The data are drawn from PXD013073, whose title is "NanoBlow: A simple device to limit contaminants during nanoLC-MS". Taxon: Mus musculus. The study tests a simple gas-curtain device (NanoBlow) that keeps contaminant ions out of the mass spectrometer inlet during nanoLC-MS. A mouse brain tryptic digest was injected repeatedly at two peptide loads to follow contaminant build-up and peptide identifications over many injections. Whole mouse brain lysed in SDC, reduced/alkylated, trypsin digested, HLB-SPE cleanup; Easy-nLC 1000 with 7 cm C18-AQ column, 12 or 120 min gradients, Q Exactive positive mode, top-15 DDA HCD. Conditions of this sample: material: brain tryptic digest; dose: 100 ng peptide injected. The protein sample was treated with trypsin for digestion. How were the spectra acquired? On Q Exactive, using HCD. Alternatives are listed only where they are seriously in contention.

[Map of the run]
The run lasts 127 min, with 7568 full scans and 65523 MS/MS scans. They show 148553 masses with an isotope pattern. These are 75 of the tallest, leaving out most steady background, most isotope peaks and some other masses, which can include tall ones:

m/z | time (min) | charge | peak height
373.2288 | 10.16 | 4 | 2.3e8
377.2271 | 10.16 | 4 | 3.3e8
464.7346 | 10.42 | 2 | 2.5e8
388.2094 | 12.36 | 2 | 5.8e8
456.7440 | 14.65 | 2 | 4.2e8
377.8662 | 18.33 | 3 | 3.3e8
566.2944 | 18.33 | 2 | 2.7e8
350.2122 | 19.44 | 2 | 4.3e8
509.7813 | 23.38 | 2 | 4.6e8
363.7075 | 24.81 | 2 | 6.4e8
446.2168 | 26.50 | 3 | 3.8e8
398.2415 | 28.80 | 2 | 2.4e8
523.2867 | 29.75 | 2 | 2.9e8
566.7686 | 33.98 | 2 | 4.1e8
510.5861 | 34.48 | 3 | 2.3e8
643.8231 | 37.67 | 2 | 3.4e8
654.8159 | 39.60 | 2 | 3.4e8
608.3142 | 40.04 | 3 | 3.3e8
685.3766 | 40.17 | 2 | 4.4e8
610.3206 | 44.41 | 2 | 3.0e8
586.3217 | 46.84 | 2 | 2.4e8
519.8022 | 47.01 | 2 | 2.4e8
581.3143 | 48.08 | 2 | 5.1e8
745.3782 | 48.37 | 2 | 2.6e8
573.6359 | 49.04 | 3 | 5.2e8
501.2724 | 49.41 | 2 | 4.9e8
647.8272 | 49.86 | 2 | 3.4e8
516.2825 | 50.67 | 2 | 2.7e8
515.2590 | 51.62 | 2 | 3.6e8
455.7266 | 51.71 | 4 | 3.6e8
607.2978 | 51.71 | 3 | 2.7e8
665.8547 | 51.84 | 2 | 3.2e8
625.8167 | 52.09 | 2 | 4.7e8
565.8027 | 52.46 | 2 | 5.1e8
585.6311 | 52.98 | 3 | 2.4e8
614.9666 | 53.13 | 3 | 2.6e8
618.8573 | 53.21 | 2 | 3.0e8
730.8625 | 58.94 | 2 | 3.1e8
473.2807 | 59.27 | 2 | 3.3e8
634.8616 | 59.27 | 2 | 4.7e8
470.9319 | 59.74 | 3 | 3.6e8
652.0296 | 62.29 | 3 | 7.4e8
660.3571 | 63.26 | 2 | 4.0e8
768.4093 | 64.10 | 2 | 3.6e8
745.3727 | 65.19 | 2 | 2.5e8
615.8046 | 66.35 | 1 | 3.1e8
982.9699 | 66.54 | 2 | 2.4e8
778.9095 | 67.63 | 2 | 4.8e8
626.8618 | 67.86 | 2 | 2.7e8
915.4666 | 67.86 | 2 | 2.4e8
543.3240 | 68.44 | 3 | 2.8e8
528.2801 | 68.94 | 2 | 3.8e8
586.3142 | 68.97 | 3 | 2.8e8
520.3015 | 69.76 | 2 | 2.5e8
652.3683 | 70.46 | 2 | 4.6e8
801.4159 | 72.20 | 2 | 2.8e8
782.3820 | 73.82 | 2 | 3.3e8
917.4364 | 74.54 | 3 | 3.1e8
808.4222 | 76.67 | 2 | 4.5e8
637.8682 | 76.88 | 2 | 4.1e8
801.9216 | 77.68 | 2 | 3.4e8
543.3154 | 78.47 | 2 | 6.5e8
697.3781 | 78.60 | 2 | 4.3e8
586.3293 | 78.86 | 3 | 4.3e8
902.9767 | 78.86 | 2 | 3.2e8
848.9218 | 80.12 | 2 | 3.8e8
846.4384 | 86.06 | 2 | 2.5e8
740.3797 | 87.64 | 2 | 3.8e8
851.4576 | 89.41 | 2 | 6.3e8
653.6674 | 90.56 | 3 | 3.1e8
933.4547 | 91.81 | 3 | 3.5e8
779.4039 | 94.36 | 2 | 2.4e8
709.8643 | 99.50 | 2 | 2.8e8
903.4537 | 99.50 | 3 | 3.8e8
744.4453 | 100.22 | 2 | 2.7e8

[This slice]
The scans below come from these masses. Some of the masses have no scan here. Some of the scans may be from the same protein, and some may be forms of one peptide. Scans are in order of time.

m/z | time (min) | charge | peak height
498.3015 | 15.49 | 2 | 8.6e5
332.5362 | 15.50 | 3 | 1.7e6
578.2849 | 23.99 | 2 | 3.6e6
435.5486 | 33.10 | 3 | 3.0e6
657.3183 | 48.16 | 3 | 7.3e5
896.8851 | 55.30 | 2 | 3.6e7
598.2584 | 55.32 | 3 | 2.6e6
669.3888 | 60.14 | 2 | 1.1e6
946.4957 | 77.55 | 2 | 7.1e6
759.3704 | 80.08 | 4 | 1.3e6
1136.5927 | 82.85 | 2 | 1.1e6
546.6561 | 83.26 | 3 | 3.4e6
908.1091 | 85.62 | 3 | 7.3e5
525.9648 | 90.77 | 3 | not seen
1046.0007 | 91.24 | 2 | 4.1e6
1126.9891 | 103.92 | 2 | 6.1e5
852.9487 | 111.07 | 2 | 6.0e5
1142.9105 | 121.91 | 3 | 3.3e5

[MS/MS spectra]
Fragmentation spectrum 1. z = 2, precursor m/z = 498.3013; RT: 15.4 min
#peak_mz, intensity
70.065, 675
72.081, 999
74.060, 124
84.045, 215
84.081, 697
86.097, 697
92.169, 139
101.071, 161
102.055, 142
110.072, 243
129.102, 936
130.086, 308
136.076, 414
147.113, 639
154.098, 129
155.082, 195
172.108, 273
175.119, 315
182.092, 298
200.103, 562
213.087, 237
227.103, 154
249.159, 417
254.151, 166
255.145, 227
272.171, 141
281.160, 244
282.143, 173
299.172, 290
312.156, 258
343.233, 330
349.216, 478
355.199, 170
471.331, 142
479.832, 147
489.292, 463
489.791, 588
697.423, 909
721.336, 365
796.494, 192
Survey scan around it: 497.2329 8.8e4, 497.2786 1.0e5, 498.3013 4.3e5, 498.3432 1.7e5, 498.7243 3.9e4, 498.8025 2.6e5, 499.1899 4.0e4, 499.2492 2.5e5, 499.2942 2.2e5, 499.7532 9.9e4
Fragment ions: 147.11 (y1), 343.23 (y3), 471.33 (y4), 697.42 (y6), 349.22 (y6^2), 796.49 (y7), 200.10 (b2), 299.17 (b3), 129.10 (y1-18), 130.09 (y1-17), 182.09 (b2-18), 281.16 (b3-18), 282.14 (b3-17), 101.07 (a1), 172.11 (a2), 489.29 (precursor-18^2), 227.10 (internal PE), 355.20 (internal PEK), 70.07 (P immonium), 72.08 (V immonium), 84.05 (E-18 immonium), 84.08 (K-17 immonium), 102.06 (E immonium)
Sequence: QAVPEKPVK
Reliability: almost certain, 99%

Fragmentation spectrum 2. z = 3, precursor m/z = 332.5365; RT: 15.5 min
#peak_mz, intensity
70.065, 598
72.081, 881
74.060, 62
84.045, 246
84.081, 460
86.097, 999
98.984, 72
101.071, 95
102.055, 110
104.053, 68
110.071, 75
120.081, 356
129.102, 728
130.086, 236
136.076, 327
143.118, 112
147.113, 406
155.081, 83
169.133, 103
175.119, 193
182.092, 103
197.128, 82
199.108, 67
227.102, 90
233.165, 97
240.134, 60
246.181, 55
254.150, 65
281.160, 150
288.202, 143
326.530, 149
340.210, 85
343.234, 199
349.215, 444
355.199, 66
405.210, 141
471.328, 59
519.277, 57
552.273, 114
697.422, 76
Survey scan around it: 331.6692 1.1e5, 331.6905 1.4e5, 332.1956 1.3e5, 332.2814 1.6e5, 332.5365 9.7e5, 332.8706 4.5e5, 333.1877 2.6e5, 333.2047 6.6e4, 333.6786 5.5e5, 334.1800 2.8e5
Same neutral mass as scan 1, at another charge and at about the same time. The peaks in common include scan 1's y1, y3, y4, y6 and y6^2.
Fragment ions: 147.11 (y1), 74.06 (y1^2), 246.18 (y2), 343.23 (y3), 471.33 (y4), 697.42 (y6), 349.22 (y6^2), 129.10 (y1-18), 130.09 (y1-17), 340.21 (y6-18^2), 182.09 (b2-18), 281.16 (b3-18), 101.07 (a1), 326.53 (precursor-18^3), 169.13 (internal VP-28), 197.13 (internal VP), 199.11 (internal PE-28), 227.10 (internal PE), 355.20 (internal PEK), 70.07 (P immonium), 72.08 (V immonium), 84.05 (E-18 immonium), 84.08 (K-17 immonium), 102.06 (E immonium)
Sequence: QAVPEKPVK
Reliability: almost certain, 99%

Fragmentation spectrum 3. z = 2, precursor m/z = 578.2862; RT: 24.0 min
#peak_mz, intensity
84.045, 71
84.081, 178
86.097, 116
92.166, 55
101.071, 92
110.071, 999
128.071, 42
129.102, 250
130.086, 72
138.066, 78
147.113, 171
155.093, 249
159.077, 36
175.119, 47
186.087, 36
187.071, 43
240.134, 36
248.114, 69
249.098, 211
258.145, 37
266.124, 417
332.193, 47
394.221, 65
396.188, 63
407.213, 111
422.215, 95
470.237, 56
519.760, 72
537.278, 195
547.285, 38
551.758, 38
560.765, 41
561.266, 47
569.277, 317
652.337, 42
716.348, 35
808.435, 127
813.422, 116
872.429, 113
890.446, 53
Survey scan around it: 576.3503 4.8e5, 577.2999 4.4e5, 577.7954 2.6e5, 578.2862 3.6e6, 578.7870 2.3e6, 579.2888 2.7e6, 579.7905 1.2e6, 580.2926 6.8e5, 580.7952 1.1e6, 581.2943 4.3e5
Fragment ions: nothing assigned
Sequence: none found

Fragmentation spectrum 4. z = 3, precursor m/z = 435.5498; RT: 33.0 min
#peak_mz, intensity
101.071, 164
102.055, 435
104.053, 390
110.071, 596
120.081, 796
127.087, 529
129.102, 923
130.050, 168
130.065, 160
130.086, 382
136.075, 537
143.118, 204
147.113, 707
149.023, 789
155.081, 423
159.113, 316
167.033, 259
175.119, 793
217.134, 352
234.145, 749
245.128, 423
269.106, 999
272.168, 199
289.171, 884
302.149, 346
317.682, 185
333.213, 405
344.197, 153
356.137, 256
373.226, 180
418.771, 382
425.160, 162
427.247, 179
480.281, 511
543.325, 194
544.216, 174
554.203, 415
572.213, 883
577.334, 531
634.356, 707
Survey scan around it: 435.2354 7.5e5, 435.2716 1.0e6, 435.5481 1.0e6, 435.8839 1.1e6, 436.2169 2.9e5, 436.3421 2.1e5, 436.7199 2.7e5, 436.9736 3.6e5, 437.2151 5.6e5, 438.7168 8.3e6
Fragment ions: 147.11 (y1), 234.15 (y2), 333.21 (y3), 480.28 (y4), 577.33 (y5), 289.17 (y5^2), 634.36 (y6), 317.68 (y6^2), 269.11 (b2), 356.14 (b3), 572.21 (b5), 129.10 (y1-18), 130.09 (y1-17), 425.16 (b4-18), 554.20 (b5-18), 544.22 (a5), 127.09 (internal GP-28), 155.08 (internal GP), 217.13 (internal PF-28), 245.13 (internal PF), 302.15 (internal GPF), 344.20 (internal PFV), 102.06 (E immonium), 104.05 (M immonium), 110.07 (H immonium), 120.08 (F immonium)
Sequence: MHSSEVGPFVSK
Reliability: almost certain, 99%

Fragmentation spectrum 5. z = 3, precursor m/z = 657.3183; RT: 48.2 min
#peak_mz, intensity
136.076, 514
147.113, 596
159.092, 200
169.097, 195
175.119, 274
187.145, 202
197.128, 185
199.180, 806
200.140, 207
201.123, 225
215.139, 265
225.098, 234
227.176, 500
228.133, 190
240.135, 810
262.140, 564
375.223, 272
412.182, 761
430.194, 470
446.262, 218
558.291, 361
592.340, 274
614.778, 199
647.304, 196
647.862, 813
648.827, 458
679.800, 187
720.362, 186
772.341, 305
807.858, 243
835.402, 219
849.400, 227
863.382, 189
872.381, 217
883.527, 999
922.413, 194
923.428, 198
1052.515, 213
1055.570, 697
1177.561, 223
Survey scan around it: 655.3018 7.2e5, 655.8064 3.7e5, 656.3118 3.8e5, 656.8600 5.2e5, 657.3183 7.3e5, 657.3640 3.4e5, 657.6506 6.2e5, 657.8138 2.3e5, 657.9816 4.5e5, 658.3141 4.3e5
Fragment ions: 175.12 (y1), 614.78 (y12^2), 772.34 (y14^2), 807.86 (y15^2), 872.38 (y16^2), 227.18 (b2), 863.38 (y16-18^2), 199.18 (a2), 159.09 (W immonium)
Sequence: ILEAWEANDHTQAAGGMR
Reliability: highly likely, 90%

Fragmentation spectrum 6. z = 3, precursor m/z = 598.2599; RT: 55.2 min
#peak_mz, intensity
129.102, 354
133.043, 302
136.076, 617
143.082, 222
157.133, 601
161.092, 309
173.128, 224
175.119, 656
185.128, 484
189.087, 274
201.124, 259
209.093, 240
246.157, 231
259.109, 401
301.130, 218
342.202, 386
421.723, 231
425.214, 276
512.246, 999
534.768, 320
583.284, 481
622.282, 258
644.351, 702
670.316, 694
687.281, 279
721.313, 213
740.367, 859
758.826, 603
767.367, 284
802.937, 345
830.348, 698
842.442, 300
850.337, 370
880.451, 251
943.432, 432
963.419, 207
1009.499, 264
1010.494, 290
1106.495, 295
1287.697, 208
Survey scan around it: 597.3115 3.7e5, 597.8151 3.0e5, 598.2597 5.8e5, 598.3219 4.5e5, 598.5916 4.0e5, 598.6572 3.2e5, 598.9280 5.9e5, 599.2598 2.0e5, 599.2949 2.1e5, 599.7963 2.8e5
Fragment ions: 175.12 (y1), 425.21 (y3), 512.25 (y4), 583.28 (y5), 670.32 (y6), 830.35 (y7), 943.43 (y8), 1106.50 (y9), 622.28 (y10^2), 758.83 (y13^2), 850.34 (b7), 963.42 (b8), 721.31 (y12-18^2), 259.11 (b2-18), 301.13 (internal HY), 133.04 (C(cam) immonium), 136.08 (Y immonium)
Sequence: [+42.0106]-SFGSEHYLC[+57.0215]SASSYR
Reliability: almost certain, 99%

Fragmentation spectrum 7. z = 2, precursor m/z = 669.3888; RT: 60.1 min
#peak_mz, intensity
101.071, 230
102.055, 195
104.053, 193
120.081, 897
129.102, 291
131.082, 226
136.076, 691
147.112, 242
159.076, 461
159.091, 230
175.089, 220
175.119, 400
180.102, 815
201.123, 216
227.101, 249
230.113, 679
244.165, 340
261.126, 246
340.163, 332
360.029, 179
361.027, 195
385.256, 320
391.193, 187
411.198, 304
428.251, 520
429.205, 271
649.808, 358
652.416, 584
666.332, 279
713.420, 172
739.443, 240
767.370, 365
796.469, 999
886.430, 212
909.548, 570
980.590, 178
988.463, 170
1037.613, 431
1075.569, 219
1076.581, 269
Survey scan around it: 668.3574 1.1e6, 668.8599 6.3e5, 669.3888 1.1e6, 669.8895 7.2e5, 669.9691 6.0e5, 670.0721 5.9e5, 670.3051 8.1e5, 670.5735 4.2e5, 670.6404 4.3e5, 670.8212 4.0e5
Fragment ions: 175.12 (y1), 385.26 (y3), 652.42 (y6), 739.44 (y7), 796.47 (y8), 909.55 (y9), 980.59 (y10), 1037.61 (y11), 159.08 (b2), 230.11 (b3), 429.21 (b6), 340.16 (b5-18), 411.20 (b6-18), 131.08 (a2)
Sequence: SAAAGALGSPGLPLR
Reliability: highly likely, 90%

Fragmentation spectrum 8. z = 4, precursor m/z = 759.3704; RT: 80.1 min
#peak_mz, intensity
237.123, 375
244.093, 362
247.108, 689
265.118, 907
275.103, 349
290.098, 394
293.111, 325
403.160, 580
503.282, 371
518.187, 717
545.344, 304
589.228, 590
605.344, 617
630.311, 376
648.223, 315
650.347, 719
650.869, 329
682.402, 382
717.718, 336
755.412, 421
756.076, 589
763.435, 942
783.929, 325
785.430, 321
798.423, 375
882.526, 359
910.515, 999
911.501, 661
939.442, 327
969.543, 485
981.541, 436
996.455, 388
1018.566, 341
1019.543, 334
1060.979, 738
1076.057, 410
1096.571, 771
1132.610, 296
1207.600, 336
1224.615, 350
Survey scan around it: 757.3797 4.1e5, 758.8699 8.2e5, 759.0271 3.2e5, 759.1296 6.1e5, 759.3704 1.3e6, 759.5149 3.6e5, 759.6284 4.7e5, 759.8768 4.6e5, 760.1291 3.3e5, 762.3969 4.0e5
Fragment ions: 545.34 (y5), 682.40 (y6), 882.53 (y8), 969.54 (y9), 650.87 (y12^2), 911.50 (y16^2), 1018.57 (y18^2), 1076.06 (y19^2), 717.72 (y19^3), 1132.61 (y20^2), 755.41 (y20^3), 798.42 (y21^3), 290.10 (b3)
Sequence: SDSSTYELDTIQQHQAFLSSLHASVLR picked at isotope +1
Reliability: highly likely, 85%

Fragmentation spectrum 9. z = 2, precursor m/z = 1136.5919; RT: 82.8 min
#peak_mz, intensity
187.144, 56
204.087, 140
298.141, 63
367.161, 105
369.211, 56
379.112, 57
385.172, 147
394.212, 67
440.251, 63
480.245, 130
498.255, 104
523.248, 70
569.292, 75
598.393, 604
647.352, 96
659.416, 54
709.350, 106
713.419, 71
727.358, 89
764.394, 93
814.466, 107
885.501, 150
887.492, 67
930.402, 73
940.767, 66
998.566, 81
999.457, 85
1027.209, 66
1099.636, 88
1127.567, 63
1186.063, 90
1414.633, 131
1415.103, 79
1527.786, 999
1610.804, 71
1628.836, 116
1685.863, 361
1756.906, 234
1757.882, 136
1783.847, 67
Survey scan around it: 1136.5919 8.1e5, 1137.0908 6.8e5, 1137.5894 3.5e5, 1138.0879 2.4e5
Fragment ions: 598.39 (y6), 713.42 (y7), 814.47 (y8), 885.50 (y9), 1099.64 (y11), 1527.79 (y15), 764.39 (y15^2), 1628.84 (y16), 1685.86 (y17), 1756.91 (y18), 298.14 (b3-18), 385.17 (b4-18), 498.26 (b5-18), 569.29 (b6-18), 727.36 (b8-18), 1127.57 (precursor-18^2)
Sequence: ESVSLAGTPSDETLATDPLGLAK
Reliability: highly likely, 90%

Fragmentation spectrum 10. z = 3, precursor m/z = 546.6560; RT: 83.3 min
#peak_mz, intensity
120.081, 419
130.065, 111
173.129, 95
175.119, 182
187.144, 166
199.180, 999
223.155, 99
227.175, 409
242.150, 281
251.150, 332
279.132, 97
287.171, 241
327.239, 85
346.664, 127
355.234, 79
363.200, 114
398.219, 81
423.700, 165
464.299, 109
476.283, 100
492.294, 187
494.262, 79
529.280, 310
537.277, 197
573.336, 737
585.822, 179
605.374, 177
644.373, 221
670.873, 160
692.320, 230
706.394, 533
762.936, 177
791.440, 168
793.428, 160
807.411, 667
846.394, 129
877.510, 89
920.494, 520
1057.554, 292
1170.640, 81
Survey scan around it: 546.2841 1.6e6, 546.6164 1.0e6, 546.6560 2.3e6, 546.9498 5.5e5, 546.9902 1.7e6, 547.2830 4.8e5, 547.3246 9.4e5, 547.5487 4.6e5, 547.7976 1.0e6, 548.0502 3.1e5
Fragment ions: 175.12 (y1), 537.28 (y5), 807.41 (y8), 920.49 (y9), 1057.55 (y10), 529.28 (y10^2), 1170.64 (y11), 585.82 (y11^2), 670.87 (y13^2), 706.39 (y14^2), 762.94 (y15^2), 227.18 (b2), 355.23 (b4), 199.18 (a2), 327.24 (a4), 223.16 (internal LH-28), 242.15 (internal LAG), 251.15 (internal LH), 120.08 (F immonium)
Sequence: ILAGILHLGNVGFASR
Reliability: almost certain, 99%

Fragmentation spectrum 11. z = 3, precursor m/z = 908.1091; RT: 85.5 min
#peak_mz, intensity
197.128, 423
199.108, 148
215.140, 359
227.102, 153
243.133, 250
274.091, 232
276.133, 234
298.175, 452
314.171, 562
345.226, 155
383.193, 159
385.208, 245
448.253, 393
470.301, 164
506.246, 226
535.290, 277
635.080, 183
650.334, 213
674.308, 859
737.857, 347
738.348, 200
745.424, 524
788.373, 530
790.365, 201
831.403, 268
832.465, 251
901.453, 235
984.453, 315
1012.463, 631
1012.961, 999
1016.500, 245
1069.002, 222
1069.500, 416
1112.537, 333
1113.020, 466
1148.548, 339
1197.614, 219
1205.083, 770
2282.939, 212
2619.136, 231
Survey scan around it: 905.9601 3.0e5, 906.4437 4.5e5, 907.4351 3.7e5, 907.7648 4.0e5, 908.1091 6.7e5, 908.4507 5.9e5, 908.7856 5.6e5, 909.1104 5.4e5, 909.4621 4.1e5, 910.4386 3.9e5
Fragment ions: 448.25 (y4), 535.29 (y5), 745.42 (y7), 832.47 (y8), 1197.61 (y11), 984.45 (y18^2), 1012.96 (y19^2), 1069.50 (y20^2), 1113.02 (y21^2), 1148.55 (y22^2), 1205.08 (y23^2), 314.17 (b3), 215.14 (internal LE-28), 243.13 (internal LE), 298.18 (internal SPI), 385.21 (internal SPIS)
Sequence: ALELASLGC[+57.0215]SSDSYAN[+0.9840]IHSPISPFGK
Reliability: highly likely, 85%

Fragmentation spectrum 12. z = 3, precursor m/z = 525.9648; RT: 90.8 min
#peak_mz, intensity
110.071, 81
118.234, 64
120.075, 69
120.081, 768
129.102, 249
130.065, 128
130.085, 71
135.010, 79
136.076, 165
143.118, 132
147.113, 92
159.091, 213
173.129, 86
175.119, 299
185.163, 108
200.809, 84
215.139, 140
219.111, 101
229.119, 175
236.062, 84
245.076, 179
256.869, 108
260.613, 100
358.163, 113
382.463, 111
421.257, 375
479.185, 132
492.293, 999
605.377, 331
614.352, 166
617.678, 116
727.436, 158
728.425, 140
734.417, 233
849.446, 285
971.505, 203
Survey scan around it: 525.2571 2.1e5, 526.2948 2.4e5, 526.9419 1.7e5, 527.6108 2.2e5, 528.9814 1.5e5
Fragment ions: 175.12 (y1), 421.26 (y3), 492.29 (y4), 605.38 (y5), 734.42 (y6), 849.45 (y7), 614.35 (b5), 727.44 (b6), 971.51 (b8), 219.11 (internal AF), 229.12 (internal LD), 245.08 (internal DE), 358.16 (internal LDE), 120.08 (F immonium)
Sequence: KVE[+57.0215]SLLDELAFVR
Reliability: less likely, 35%
Alternatives: [+57.0215]-KVESLLDELAFVR - less likely, 30%; K[+57.0215]VESLLDELAFVR - less likely, 5%
Too few site-determining ions to place the modification firmly.

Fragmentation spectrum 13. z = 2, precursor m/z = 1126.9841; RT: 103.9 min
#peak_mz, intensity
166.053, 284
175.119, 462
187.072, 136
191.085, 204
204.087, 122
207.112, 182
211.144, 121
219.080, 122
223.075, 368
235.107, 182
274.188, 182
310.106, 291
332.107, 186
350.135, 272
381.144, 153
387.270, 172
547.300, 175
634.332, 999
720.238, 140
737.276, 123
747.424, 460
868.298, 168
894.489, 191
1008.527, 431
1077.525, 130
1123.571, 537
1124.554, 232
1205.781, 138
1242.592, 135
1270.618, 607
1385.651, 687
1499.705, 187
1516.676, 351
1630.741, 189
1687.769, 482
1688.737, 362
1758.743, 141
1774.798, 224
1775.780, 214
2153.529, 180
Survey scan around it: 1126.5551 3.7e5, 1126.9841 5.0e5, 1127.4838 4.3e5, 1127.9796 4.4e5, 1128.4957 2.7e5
Fragment ions: 175.12 (y1), 274.19 (y2), 387.27 (y3), 547.30 (y4), 634.33 (y5), 747.42 (y6), 894.49 (y7), 1008.53 (y8), 1123.57 (y9), 1270.62 (y10), 1385.65 (y11), 1516.68 (y12), 1630.74 (y13), 1687.77 (y14), 1774.80 (y15), 235.11 (b2), 350.14 (b3), 737.28 (b7), 868.30 (b8), 720.24 (b7-17), 207.11 (a2), 187.07 (internal AD), 332.11 (internal DES)
Sequence: YADESGNMDFDNFISC[+57.0215]LVR
Reliability: almost certain, 99%

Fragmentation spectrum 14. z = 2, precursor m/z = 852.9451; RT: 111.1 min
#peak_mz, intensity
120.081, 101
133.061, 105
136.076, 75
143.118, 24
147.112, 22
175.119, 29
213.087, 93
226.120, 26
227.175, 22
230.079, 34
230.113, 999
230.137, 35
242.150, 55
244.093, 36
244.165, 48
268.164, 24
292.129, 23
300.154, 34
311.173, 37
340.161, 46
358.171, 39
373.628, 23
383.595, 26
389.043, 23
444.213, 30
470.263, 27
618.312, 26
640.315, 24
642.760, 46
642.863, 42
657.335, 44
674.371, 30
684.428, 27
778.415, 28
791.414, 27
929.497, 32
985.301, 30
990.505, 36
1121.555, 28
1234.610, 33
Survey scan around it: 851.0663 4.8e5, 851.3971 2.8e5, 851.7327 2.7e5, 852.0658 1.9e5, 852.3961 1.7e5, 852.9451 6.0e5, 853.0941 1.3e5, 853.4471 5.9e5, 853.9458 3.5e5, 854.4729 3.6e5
Fragment ions: 133.06 (y1), 230.11 (y2), 358.17 (y3), 791.41 (b7), 990.51 (b9), 1121.56 (b10), 213.09 (y2-17), 340.16 (y3-18), 226.12 (internal QP), 227.18 (internal LL), 242.15 (internal LQ), 268.16 (internal GLP), 311.17 (internal PVN), 657.34 (internal PVNFQA), 120.08 (F immonium), 136.08 (Y immonium)
Sequence: YGLPVNFQAMLLQPN
Reliability: almost certain, 99%

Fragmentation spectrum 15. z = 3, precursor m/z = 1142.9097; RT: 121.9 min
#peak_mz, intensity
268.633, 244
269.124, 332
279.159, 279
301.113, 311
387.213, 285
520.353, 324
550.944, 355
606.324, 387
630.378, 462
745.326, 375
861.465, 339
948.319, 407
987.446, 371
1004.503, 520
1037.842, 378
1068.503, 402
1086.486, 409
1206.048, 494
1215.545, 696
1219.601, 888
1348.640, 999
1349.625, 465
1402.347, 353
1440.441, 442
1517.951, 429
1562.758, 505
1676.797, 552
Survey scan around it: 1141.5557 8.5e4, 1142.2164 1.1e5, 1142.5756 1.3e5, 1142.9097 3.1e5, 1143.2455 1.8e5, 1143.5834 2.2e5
Fragment ions: 630.38 (y5), 1004.50 (y8), 1219.60 (y10), 1348.64 (y11), 1562.76 (y13), 301.11 (b3), 987.45 (b9), 1086.49 (b10), 1215.55 (b11), 1068.50 (b10-18)
Sequence: DQGSQLQETVEPDPLLITLESQDC[+57.0215]VEQLLK picked at isotope +1
Reliability: highly likely, 90%

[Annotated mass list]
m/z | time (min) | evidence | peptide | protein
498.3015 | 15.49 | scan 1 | QAVPEKPVK | Sub1
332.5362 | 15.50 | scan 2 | QAVPEKPVK | Sub1
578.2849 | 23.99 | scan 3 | unassigned | -
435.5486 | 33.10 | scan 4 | MHSSEVGPFVSK | Auh
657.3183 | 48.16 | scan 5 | ILEAWEANDHTQAAGGMR | Ppp6r2
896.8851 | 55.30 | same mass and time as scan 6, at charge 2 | [+42.0106]-SFGSEHYLC[+57.0215]SASSYR | Ina
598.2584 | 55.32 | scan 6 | [+42.0106]-SFGSEHYLC[+57.0215]SASSYR | Ina
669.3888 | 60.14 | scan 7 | SAAAGALGSPGLPLR | Ppfia3
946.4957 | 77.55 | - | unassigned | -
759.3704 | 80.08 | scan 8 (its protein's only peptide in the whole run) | SDSSTYELDTIQQHQAFLSSLHASVLR picked at isotope +1 | Pitpnm2 (rests on one peptide)
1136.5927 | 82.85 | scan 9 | ESVSLAGTPSDETLATDPLGLAK | Ppfia3
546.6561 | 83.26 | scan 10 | ILAGILHLGNVGFASR | Myo5a
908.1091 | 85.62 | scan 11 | ALELASLGC[+57.0215]SSDSYAN[+0.9840]IHSPISPFGK | Rasgrf1
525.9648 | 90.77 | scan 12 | KVE[+57.0215]SLLDELAFVR (only a guess) | Ina, if the peptide is right
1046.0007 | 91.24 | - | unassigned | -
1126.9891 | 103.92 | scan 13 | YADESGNMDFDNFISC[+57.0215]LVR | Capns1
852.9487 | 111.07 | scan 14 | YGLPVNFQAMLLQPN | Atp6v1c1
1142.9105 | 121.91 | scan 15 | DQGSQLQETVEPDPLLITLESQDC[+57.0215]VEQLLK picked at isotope +1 | Ppp6r2

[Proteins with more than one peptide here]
- Scans 5 and 15: 2 peptides of Serine/threonine-protein phosphatase 6 regulatory subunit 2 (Ppp6r2, Q8R3Q2). These scans cover residues 224-253 and 458-475 of its 923 residues.
- Scans 7 and 9: 2 peptides of Liprin-alpha-3 (Ppfia3, P60469). These scans cover residues 785-807 and 1156-1170 of its 1194 residues.